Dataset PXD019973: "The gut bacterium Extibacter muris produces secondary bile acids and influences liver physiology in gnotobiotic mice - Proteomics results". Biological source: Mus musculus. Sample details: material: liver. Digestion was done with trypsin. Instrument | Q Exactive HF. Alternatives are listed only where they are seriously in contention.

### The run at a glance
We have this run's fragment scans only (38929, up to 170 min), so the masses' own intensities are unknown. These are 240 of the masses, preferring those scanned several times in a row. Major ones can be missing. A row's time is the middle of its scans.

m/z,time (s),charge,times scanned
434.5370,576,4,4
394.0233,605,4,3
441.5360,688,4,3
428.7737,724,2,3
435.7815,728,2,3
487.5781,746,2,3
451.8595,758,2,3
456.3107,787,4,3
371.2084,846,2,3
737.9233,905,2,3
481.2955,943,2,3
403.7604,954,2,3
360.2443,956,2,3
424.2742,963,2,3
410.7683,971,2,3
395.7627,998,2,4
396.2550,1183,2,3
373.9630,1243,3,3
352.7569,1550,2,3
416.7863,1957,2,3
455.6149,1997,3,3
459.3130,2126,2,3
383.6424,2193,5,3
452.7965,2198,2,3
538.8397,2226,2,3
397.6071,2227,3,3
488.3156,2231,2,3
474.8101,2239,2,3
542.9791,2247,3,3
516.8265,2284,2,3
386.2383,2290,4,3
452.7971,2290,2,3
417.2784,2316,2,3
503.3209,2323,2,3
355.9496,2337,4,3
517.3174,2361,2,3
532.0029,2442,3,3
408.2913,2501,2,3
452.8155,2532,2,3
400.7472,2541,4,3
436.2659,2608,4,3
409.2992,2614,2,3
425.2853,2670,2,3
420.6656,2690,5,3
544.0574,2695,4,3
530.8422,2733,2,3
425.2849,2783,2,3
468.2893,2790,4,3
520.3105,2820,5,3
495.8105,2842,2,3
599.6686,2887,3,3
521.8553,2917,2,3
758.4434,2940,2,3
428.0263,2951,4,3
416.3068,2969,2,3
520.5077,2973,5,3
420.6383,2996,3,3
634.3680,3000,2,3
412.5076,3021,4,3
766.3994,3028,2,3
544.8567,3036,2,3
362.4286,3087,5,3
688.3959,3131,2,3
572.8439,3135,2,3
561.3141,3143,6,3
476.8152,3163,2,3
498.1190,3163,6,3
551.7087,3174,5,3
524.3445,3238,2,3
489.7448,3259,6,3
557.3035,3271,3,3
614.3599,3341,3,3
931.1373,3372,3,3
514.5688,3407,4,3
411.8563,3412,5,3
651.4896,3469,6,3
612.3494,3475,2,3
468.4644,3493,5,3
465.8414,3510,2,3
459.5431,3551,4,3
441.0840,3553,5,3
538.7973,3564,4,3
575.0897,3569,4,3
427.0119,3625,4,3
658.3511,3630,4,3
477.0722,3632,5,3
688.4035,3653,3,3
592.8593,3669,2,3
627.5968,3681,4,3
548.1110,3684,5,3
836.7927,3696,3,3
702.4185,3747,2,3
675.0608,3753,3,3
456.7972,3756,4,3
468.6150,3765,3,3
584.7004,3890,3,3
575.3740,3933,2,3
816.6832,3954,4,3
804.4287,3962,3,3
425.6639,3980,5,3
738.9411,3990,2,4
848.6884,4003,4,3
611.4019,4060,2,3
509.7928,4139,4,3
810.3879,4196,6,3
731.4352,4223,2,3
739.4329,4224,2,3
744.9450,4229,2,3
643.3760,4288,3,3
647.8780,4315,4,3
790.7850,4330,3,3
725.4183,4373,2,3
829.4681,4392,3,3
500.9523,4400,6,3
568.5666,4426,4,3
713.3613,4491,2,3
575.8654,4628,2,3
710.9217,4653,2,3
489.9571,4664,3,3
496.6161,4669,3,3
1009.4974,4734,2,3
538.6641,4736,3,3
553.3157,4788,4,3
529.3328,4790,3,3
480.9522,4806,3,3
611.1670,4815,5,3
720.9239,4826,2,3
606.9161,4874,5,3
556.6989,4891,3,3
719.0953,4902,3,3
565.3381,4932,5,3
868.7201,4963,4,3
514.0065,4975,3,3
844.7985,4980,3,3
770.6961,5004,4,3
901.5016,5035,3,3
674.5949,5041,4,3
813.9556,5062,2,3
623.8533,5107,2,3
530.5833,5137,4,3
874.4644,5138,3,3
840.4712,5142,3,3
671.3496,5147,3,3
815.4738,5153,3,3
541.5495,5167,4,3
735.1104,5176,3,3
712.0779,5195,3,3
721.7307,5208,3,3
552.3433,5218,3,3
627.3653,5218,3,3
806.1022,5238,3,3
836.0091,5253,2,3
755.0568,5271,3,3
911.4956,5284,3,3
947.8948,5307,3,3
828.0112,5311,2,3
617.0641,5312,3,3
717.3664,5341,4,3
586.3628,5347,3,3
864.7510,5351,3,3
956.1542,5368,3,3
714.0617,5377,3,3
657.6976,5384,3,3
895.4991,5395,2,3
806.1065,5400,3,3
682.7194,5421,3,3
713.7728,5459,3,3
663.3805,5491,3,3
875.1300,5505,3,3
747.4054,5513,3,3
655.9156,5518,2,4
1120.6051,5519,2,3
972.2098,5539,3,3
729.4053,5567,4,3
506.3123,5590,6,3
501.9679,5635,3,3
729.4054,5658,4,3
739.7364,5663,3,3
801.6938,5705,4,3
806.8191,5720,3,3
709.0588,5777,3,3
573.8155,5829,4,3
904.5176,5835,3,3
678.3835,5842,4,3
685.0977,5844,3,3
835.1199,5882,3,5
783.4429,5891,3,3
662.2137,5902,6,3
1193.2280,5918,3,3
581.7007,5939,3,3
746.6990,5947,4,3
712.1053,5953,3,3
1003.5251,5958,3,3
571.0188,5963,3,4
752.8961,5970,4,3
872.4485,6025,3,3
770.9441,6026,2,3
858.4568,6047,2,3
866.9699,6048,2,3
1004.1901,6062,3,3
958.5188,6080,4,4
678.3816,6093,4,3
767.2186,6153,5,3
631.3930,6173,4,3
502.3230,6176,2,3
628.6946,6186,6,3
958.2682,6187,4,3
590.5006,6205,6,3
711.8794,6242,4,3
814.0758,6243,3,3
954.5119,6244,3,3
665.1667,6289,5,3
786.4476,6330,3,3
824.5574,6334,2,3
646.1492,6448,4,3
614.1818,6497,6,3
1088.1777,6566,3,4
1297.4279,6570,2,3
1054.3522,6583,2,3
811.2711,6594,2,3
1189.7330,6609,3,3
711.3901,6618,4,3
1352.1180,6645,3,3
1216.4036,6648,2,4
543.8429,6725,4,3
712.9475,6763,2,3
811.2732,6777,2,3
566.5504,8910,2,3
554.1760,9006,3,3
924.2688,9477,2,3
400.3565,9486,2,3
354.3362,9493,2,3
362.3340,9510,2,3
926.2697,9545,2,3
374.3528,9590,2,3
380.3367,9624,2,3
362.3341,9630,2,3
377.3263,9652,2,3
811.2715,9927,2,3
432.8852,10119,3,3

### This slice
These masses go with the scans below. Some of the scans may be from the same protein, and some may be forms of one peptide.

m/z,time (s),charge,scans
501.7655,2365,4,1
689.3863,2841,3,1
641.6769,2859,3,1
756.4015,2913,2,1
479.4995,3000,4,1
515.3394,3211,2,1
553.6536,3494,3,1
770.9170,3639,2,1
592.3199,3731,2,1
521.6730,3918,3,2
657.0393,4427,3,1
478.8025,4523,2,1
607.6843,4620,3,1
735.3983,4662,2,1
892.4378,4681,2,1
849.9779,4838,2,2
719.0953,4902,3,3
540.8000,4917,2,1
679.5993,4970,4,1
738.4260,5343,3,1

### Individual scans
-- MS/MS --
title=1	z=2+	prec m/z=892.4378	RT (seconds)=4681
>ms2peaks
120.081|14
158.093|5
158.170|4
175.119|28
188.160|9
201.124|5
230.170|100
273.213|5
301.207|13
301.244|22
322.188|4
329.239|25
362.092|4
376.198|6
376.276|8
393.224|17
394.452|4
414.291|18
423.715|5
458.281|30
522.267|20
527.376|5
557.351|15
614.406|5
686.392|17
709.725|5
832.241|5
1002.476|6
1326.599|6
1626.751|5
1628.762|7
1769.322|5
Candidates, best first: {"[+229.1629]-VEVEC[+57.0215]SSLEEAFR": 0.99}
Identified fragments: 120.081: imm. F; 158.093: y(1)-NH3; 175.119: y(1); 201.124: internal-SL; 230.170: cleaved tag; 301.244: a(1); 322.188: y(2); 329.239: b(1); 376.198: y(3)-NH3; 393.224: y(3); 458.281: b(2); 522.267: y(4); 557.351: b(3); 686.392: b(4); 1002.476: b(7)-H2O; 1326.599: y(11)

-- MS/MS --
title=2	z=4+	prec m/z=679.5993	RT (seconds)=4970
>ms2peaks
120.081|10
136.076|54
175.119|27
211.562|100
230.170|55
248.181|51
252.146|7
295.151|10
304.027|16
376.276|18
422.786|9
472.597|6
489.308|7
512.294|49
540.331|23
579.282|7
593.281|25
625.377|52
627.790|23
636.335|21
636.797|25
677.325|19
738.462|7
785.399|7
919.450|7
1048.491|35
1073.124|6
Candidates, best first: {"[+229.1629]-WGYPGEEHSVLTGDGYILSIHR": 0.90}
Identified fragments: 136.076: imm. Y; 175.119: y(1); 230.170: cleaved tag; 295.151: y(2)-NH3; 512.294: y(4); 593.281: b(8)²⁺; 625.377: y(5); 627.790: b(9)-H2O²⁺; 636.335: b(3); 636.797: b(9)²⁺; 677.325: b(10)-H2O²⁺; 738.462: y(6); 919.450: b(6); 1048.491: b(7)

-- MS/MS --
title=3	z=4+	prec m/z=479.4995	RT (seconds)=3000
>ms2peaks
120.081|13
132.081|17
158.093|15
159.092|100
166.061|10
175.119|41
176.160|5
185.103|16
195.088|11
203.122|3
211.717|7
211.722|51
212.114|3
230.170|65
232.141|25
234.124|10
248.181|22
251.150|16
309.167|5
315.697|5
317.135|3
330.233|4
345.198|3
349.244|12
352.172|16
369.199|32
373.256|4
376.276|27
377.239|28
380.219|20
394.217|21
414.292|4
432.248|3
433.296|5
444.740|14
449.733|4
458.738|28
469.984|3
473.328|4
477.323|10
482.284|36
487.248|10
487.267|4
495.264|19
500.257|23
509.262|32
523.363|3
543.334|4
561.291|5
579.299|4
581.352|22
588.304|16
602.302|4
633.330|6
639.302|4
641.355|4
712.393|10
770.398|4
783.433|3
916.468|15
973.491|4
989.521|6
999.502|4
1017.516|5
Candidates, best first: {"[+229.1629]-RNSAEETWMVIHGR": 0.99}
Identified fragments: 158.093: y(1)-NH3; 159.092: imm. W; 175.119: y(1); 185.103: y(3)²⁺; 195.088: internal-HG; 230.170: cleaved tag; 232.141: y(2); 251.150: internal-IH; 352.172: y(3)-NH3; 369.199: y(3); 394.217: b(5)²⁺; 458.738: b(6)²⁺; 482.284: y(4); 509.262: b(7)²⁺; 581.352: y(5); 602.302: b(8)²⁺; 641.355: b(4)-NH3; 712.393: y(6); 770.398: b(5)-NH3; 916.468: b(6); 989.521: a(7); 1017.516: b(7)

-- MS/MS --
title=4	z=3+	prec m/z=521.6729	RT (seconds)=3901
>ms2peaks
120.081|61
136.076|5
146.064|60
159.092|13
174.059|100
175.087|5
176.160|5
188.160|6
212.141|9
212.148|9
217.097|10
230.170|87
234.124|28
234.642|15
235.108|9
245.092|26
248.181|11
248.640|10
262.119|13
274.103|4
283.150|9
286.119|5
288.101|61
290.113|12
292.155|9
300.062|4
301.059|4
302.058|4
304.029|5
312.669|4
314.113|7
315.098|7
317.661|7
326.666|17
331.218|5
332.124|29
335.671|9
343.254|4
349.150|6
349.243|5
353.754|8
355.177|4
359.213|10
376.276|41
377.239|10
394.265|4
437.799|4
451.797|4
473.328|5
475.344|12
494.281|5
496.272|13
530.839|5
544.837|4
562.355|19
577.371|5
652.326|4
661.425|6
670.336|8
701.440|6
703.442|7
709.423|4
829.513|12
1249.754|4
Candidates, best first: {"[+229.1629]-FK[+229.1629]PAWVK[+229.1629]": 0.99}
Identified fragments: 120.081: imm. F; 159.092: imm. W; 230.170: cleaved tag; 331.218: y(3)²⁺; 349.243: a(1); 376.276: y(1); 377.239: b(1); 451.797: b(4)²⁺; 475.344: y(2); 544.837: b(5)²⁺; 661.425: y(3); 829.513: y(5)

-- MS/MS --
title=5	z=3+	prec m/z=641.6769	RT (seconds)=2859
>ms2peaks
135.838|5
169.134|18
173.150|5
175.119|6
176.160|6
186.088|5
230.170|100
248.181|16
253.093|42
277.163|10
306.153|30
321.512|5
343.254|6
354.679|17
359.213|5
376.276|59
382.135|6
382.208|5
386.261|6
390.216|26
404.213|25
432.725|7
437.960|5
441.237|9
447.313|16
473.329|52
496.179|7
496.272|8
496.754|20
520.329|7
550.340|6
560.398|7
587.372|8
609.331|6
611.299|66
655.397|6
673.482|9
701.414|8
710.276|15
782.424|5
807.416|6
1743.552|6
Candidates, best first: {"[+229.1629]-EHDPVGQMVNNPK[+229.1629]": 0.99}
Identified fragments: 186.088: internal-GQ; 230.170: cleaved tag; 253.093: internal-HD; 306.153: b(3)²⁺; 354.679: b(4)²⁺; 359.213: b(1); 376.276: y(1); 382.208: internal-PVGQ; 404.213: b(5)²⁺; 432.725: b(6)²⁺; 473.329: y(2); 496.272: b(2); 496.754: b(7)²⁺; 587.372: y(3); 611.299: b(3); 701.414: y(4); 807.416: b(5)

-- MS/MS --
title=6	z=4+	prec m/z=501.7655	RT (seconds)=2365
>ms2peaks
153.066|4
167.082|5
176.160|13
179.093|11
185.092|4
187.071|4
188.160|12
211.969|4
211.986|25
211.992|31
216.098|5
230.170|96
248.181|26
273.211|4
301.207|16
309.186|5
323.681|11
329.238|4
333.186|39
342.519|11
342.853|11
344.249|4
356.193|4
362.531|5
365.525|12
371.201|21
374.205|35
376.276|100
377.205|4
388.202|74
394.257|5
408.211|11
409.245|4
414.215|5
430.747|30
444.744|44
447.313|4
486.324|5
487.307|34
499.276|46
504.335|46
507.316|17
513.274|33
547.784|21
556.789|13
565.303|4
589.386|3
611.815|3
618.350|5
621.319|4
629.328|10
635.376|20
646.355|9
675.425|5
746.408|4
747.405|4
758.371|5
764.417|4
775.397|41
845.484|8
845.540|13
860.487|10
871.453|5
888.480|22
Candidates, best first: {"[+229.1629]-RMEELHSQEMQK[+229.1629]": 0.99}
Identified fragments: 216.098: internal-SQ; 230.170: cleaved tag; 323.681: b(3)²⁺; 342.519: b(6)³⁺; 342.853: b(6)³⁺+i; 376.276: y(1); 388.202: b(4)²⁺; 414.215: b(8)³⁺; 444.744: b(5)²⁺; 486.324: y(2)-H2O; 487.307: y(2)-NH3; 504.335: y(2); 513.274: b(6)²⁺; 547.784: b(7)-H2O²⁺; 556.789: b(7)²⁺; 611.815: b(8)-H2O²⁺; 629.328: b(3)-NH3; 635.376: y(3); 646.355: b(3); 746.408: y(4)-H2O; 747.405: a(4); 758.371: b(4)-NH3; 764.417: y(4); 775.397: b(4); 860.487: a(5); 871.453: b(5)-NH3; 888.480: b(5)

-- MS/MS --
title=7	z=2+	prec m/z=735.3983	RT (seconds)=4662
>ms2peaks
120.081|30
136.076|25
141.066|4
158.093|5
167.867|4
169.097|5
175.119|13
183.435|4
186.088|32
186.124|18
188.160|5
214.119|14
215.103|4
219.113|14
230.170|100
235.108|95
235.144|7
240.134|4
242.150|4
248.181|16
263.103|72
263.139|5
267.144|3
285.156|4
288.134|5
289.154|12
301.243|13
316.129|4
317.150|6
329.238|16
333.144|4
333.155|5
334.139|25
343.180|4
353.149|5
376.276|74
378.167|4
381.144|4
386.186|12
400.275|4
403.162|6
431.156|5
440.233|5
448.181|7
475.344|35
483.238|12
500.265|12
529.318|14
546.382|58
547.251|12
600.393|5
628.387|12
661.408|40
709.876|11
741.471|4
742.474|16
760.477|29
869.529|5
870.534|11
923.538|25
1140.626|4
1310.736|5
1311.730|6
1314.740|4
Candidates, best first: {"DFANVYVDAVK[+229.1629]": 0.99}
Identified fragments: 120.081: imm. F; 136.076: imm. Y; 158.093: internal-AN-CO; 186.088: internal-AN; 186.124: internal-NV-CO; 214.119: internal-NV; 215.103: internal-VD; 219.113: internal-FA; 230.170: cleaved tag; 235.108: a(2); 235.144: internal-VY-CO; 263.103: b(2); 263.139: internal-VY; 285.156: internal-ANV; 316.129: b(3)-H2O; 333.155: internal-FAN; 334.139: b(3); 376.276: y(1); 378.167: internal-YVD; 431.156: b(4)-NH3; 448.181: b(4); 475.344: y(2); 546.382: y(3); 547.251: b(5); 661.408: y(4); 760.477: y(5); 923.538: y(6)

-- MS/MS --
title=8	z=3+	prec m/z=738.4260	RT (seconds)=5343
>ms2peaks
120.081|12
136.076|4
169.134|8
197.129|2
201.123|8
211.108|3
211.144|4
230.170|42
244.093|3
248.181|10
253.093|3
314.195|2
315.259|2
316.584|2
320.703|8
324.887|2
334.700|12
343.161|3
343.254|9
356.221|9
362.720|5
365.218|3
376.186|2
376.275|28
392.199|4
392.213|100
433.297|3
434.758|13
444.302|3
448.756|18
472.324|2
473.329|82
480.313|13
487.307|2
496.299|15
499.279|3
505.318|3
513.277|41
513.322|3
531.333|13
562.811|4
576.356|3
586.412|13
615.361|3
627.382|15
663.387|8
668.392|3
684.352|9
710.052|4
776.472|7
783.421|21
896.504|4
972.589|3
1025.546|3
Candidates, best first: {"[+229.1629]-ITSHDIEVQDFLIPK[+229.1629]": 0.99}
Identified fragments: 120.081: imm. F; 211.144: internal-IP; 230.170: cleaved tag; 244.093: internal-QD; 253.093: internal-HD; 315.259: a(1); 334.700: b(4)²⁺; 343.161: internal-VQD; 343.254: b(1); 376.186: internal-DFL; 376.275: y(1); 392.213: b(5)²⁺; 444.302: b(2); 448.756: b(6)²⁺; 473.329: y(2); 513.277: b(7)²⁺; 513.322: b(3)-H2O; 531.333: b(3); 562.811: b(8)²⁺; 586.412: y(3); 668.392: b(4); 684.352: b(10)²⁺; 783.421: b(5); 896.504: b(6); 1025.546: b(7)
Another precursor seems to contribute: [+229.1629]-IHFPLATYAPVISAEK[+229.1629] [z=3] - 480.313: b(2); 505.318: y(2); 576.356: y(3); 627.382: b(3); 663.387: y(4); 776.472: y(5); 972.589: y(7)

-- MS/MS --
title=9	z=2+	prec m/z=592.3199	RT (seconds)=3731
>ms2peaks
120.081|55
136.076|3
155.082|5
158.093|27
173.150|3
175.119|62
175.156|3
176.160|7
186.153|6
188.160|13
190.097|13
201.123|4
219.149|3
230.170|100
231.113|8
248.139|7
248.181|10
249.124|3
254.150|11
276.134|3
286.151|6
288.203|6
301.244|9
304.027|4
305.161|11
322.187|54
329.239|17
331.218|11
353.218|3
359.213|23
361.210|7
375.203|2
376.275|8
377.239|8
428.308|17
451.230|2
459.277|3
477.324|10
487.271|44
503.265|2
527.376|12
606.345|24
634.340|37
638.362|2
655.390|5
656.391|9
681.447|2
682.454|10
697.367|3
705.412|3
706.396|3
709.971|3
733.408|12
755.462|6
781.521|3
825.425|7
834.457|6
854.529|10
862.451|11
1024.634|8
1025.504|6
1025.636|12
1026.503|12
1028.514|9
Candidates, best first: {"[+229.1629]-EQFVEFR": 0.99}
Identified fragments: 120.081: imm. F; 158.093: y(1)-NH3; 175.119: y(1); 230.170: cleaved tag; 248.139: internal-QF-CO; 276.134: internal-QF; 305.161: y(2)-NH3; 322.187: y(2); 331.218: a(1); 359.213: b(1); 375.203: internal-QFV; 451.230: y(3); 459.277: a(2); 487.271: b(2); 606.345: a(3); 634.340: b(3); 697.367: y(5); 705.412: a(4); 733.408: b(4); 825.425: y(6); 834.457: a(5); 862.451: b(5)

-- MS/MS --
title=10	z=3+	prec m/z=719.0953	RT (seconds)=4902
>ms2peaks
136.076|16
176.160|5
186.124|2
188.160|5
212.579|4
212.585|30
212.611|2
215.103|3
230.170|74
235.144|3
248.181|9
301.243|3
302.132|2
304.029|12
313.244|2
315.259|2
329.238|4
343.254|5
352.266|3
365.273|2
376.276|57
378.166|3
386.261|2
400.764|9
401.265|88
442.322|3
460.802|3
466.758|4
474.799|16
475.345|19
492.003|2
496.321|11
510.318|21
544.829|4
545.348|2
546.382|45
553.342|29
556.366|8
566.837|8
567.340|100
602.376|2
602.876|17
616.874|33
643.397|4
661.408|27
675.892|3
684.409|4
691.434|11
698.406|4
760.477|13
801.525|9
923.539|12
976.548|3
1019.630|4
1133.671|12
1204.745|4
Against scan 7, the neutral mass is about 685.48 Da heavier. The peaks in common include that scan's y(1), y(2), y(3), y(4), y(5) and y(6). Shifted by that mass: that scan's b(3) to 1019.630 (b(5) here), b(4) to 1133.671 (b(6) here).
Candidates, best first: {"[+229.1629]-VK[+229.1629]DFANVYVDAVK[+229.1629]": 0.99}
Identified fragments: 136.076: imm. Y; 215.103: internal-VD; 230.170: cleaved tag; 301.243: a(1); 329.238: b(1); 376.276: y(1); 378.166: internal-YVD; 401.265: b(3)²⁺; 474.799: b(4)²⁺; 475.345: y(2); 510.318: b(5)²⁺; 546.382: y(3); 567.340: b(6)²⁺; 616.874: b(7)²⁺; 643.397: y(4)-H2O; 661.408: y(4); 698.406: b(8)²⁺; 760.477: y(5); 801.525: b(3); 923.539: y(6); 1019.630: b(5); 1133.671: b(6)

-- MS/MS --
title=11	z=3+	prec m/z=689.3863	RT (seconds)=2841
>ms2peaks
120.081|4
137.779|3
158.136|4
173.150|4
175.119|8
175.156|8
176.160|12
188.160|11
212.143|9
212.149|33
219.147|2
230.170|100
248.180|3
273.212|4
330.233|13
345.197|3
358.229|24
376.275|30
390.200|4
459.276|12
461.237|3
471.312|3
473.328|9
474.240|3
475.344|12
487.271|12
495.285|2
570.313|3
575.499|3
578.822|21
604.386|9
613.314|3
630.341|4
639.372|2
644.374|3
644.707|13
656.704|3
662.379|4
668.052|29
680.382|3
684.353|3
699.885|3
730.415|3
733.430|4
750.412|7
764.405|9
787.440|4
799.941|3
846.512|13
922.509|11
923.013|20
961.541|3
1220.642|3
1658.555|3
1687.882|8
Candidates, best first: {"[+229.1629]-QEM[+15.9949]NK[+229.1629]DLEEVK[+229.1629]": 0.99}
Identified fragments: 230.170: cleaved tag; 330.233: a(1); 358.229: b(1); 376.275: y(1); 459.276: a(2); 475.344: y(2); 487.271: b(2); 570.313: y(10)³⁺; 604.386: y(3); 668.052: precursor-CH4SO³⁺; 684.353: b(4)-CH4SO; 733.430: y(4); 846.512: y(5); 961.541: y(6); 1220.642: b(6)

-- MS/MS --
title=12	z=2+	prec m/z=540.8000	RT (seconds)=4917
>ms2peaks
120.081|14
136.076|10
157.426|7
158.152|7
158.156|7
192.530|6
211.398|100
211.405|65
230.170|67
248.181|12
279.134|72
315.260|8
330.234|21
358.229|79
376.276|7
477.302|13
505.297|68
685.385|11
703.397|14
Candidates, best first: {"[+229.1629]-QFPTVPY": 0.95}
Identified fragments: 120.081: imm. F; 136.076: imm. Y; 230.170: cleaved tag; 279.134: y(2); 330.234: a(1); 358.229: b(1); 477.302: a(2); 505.297: b(2); 685.385: b(4)-H2O; 703.397: b(4)

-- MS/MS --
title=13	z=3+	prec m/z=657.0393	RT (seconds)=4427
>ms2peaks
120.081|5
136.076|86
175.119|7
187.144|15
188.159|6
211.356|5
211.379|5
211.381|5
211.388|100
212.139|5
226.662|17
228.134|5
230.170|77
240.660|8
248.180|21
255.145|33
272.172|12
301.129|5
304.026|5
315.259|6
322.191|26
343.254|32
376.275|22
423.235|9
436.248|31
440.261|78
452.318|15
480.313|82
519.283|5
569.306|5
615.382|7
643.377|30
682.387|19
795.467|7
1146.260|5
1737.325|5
Candidates, best first: {"[+229.1629]-IHYLDTTTLIEPAPR": 0.99}
Identified fragments: 136.076: imm. Y; 175.119: y(1); 230.170: cleaved tag; 240.660: b(2)²⁺; 255.145: y(2)-NH3; 272.172: y(2); 301.129: internal-HY; 315.259: a(1); 322.191: b(3)²⁺; 343.254: b(1); 423.235: y(4)-NH3; 436.248: b(5)²⁺; 440.261: y(4); 452.318: a(2); 480.313: b(2); 569.306: y(5); 615.382: a(3); 643.377: b(3); 682.387: y(6); 795.467: y(7)

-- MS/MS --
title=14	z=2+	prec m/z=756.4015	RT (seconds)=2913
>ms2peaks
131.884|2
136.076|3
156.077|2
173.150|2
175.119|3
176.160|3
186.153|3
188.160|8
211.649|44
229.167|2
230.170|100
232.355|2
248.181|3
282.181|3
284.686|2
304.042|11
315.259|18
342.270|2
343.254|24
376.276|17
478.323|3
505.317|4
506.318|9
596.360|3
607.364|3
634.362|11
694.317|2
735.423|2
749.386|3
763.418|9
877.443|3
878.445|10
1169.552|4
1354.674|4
Candidates, best first: {"[+229.1629]-IYEQDEEK[+229.1629]": 0.99}
Identified fragments: 136.076: imm. Y; 230.170: cleaved tag; 315.259: a(1); 343.254: b(1); 376.276: y(1); 478.323: a(2); 505.317: y(2); 506.318: b(2); 607.364: a(3); 634.362: y(3); 735.423: a(4); 749.386: y(4); 763.418: b(4); 877.443: y(5); 878.445: b(5); 1169.552: y(7)

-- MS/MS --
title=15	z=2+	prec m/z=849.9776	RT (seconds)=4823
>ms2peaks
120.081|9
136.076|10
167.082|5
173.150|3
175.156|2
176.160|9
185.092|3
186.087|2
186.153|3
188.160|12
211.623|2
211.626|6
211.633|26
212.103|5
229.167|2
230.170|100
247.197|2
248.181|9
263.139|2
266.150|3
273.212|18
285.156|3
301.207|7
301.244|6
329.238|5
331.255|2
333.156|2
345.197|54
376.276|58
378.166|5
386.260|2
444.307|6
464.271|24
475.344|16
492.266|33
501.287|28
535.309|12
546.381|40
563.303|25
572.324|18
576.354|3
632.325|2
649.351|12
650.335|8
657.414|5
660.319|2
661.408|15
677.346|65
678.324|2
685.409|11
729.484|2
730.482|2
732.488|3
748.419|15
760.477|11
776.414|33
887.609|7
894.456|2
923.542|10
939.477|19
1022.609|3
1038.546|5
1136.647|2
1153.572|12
Against scan 7, this peptide measures about 229.16 Da heavier. Shared peaks include scan 7's y(1), y(2), y(3), y(4), y(5) and y(6). Shifted by that mass: scan 7's b(2) to 492.266, b(3) to 563.303, b(4) to 677.346, b(5) to 776.414.
Candidates, best first: {"[+229.1629]-DFANVYVDAVK[+229.1629]": 0.99}
Identified fragments: 120.081: imm. F; 136.076: imm. Y; 186.087: internal-AN; 230.170: cleaved tag; 263.139: internal-VY; 285.156: internal-ANV; 333.156: internal-FAN; 345.197: b(1); 376.276: y(1); 378.166: internal-YVD; 464.271: a(2); 475.344: y(2); 492.266: b(2); 535.309: a(3); 546.381: y(3); 563.303: b(3); 649.351: a(4); 660.319: b(4)-NH3; 661.408: y(4); 677.346: b(4); 748.419: a(5); 760.477: y(5); 776.414: b(5); 923.542: y(6); 939.477: b(6); 1022.609: y(7); 1038.546: b(7); 1136.647: y(8); 1153.572: b(8)
Another precursor seems to contribute: [+229.1629]-VGDAIPSVEVFEGEPGK[+229.1629]K[+229.1629] [z=3] - 386.260: b(2); 501.287: b(3); 572.324: b(4); 685.409: b(5); 887.609: y(4)

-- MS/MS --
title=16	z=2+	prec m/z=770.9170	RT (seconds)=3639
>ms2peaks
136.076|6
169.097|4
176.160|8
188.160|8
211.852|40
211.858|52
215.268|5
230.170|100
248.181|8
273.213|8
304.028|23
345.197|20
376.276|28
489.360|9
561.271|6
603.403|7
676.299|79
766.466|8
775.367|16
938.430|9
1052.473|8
Candidates, best first: {"[+229.1629]-DSEDVYNLK[+229.1629]": 0.99}
Identified fragments: 136.076: imm. Y; 230.170: cleaved tag; 345.197: b(1); 376.276: y(1); 489.360: y(2); 561.271: b(3); 603.403: y(3); 676.299: b(4); 766.466: y(4); 775.367: b(5); 938.430: b(6); 1052.473: b(7)

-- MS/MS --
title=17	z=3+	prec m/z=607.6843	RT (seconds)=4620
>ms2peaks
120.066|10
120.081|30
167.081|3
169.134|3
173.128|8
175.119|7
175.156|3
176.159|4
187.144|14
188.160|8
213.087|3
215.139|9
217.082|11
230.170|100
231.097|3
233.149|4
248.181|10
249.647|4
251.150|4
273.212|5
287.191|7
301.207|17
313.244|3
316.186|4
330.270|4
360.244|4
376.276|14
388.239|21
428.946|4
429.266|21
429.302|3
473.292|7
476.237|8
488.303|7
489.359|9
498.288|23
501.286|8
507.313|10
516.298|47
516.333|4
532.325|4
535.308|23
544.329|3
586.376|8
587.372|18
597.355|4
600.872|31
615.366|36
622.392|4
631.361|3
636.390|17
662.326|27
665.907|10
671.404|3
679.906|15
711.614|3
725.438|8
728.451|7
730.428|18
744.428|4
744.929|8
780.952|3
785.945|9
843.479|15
Candidates, best first: {"[+229.1629]-AQSVIDK[+229.1629]ASETLT": 0.99}
Identified fragments: 120.066: y(1); 215.139: y(2)-H2O; 230.170: cleaved tag; 233.149: y(2); 273.212: a(1); 301.207: b(1); 316.186: y(3)-H2O; 429.266: b(2); 488.303: a(3); 498.288: b(3)-H2O; 516.298: b(3); 516.333: internal-K[+229.1629]AS; 544.329: internal-DK[+229.1629]A; 586.376: internal-IDK[+229.1629]; 587.372: a(4); 597.355: b(4)-H2O; 600.872: b(7)²⁺; 615.366: b(4); 631.361: internal-DK[+229.1629]AS; 636.390: b(8)²⁺; 679.906: b(9)²⁺; 728.451: b(5); 744.428: b(10)²⁺; 785.945: b(11)-H2O²⁺; 843.479: b(6)

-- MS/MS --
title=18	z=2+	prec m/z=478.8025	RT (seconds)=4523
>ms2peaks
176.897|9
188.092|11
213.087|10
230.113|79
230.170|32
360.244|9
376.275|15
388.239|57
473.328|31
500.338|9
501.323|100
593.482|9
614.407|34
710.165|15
Candidates, best first: {"[+229.1629]-GTILLPN": 0.90, "[+229.1629]-GTILIPN": 0.05}
These differ only by I and L, which have the same mass.
Identified fragments (best match): 213.087: y(2)-NH3; 230.113: y(2); 230.170: cleaved tag; 360.244: a(2); 388.239: b(2); 473.328: a(3); 501.323: b(3); 614.407: b(4)

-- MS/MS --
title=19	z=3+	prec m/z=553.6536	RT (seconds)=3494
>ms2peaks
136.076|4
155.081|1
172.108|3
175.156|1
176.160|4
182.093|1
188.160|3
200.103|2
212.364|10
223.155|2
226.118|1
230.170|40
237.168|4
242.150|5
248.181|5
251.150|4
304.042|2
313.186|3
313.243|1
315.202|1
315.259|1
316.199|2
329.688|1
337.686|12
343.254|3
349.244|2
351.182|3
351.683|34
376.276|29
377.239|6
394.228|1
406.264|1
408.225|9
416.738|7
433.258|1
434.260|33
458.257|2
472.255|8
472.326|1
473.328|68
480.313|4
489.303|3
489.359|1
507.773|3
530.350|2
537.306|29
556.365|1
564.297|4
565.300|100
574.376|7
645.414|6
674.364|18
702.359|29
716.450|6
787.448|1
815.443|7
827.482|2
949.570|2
Candidates, best first: {"[+229.1629]-FGMHLQAATPK[+229.1629]": 0.99}
Identified fragments: 172.108: internal-QA-CO; 200.103: internal-QA; 223.155: internal-HL-CO; 230.170: cleaved tag; 237.168: y(2)²⁺; 242.150: internal-LQ; 251.150: internal-HL; 313.186: internal-LQA; 349.244: a(1); 351.683: b(4)²⁺; 376.276: y(1); 377.239: b(1); 406.264: a(2); 408.225: b(5)²⁺; 434.260: b(2); 472.255: b(6)²⁺; 473.328: y(2); 507.773: b(7)²⁺; 537.306: a(3); 556.365: y(3)-H2O; 565.300: b(3); 574.376: y(3); 645.414: y(4); 674.364: a(4); 702.359: b(4); 716.450: y(5); 787.448: a(5); 815.443: b(5); 827.482: y(6)-NH3

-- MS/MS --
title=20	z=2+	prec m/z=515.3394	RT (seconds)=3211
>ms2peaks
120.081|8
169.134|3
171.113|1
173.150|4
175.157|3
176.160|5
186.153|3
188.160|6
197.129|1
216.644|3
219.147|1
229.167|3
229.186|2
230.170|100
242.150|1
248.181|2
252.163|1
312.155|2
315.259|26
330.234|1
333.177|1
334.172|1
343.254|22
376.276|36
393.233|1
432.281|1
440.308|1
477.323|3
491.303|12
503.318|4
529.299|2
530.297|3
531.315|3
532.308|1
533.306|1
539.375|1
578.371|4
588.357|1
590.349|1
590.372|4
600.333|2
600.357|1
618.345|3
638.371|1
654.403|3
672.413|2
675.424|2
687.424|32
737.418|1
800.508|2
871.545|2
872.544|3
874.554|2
Candidates, best first: none found

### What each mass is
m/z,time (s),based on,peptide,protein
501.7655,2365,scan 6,[+229.1629]-RMEELHSQEMQK[+229.1629],Sfpq
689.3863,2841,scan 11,[+229.1629]-QEM[+15.9949]NK[+229.1629]DLEEVK[+229.1629],Apoa1
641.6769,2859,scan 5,[+229.1629]-EHDPVGQMVNNPK[+229.1629],Cse1l
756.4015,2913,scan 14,[+229.1629]-IYEQDEEK[+229.1629],Glod4
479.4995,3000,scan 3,[+229.1629]-RNSAEETWMVIHGR,Cyb5b
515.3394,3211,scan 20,unknown,-
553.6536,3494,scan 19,[+229.1629]-FGMHLQAATPK[+229.1629],Otc
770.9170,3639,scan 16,[+229.1629]-DSEDVYNLK[+229.1629],Cmbl
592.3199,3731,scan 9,[+229.1629]-EQFVEFR,Calu
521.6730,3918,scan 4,[+229.1629]-FK[+229.1629]PAWVK[+229.1629],Ces3a (or a close relative)
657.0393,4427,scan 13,[+229.1629]-IHYLDTTTLIEPAPR,Crkl
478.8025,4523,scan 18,[+229.1629]-GTILLPN,Cyp2d9
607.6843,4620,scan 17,[+229.1629]-AQSVIDK[+229.1629]ASETLT,a variant or close relative of Apoa1
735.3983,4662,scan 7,DFANVYVDAVK[+229.1629],Apoa1
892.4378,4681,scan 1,[+229.1629]-VEVEC[+57.0215]SSLEEAFR,Qprt
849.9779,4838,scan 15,[+229.1629]-DFANVYVDAVK[+229.1629],Apoa1
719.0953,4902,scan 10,[+229.1629]-VK[+229.1629]DFANVYVDAVK[+229.1629],Apoa1
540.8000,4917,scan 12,[+229.1629]-QFPTVPY,Ces3a (or a close relative)
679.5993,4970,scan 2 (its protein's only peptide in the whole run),[+229.1629]-WGYPGEEHSVLTGDGYILSIHR,Lipa (rests on one peptide)
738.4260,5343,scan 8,[+229.1629]-ITSHDIEVQDFLIPK[+229.1629],Cyp2d9

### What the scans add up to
- Scans 4 and 12: 2 peptides of Carboxylesterase 3A (Ces3a, Q63880). These scans cover residues 333-339 and 451-457 of its 571 residues. Each could also come from a close relative.
- Scans 7, 10, 11, 15 and 17: 4 peptides of Apolipoprotein A-I (Apoa1, Q00623) or of its close relatives.
- Scans 8 and 18: 2 peptides of Cytochrome P450 2D9 (Cyp2d9, P11714). These scans cover residues 380-401 of its 504 residues.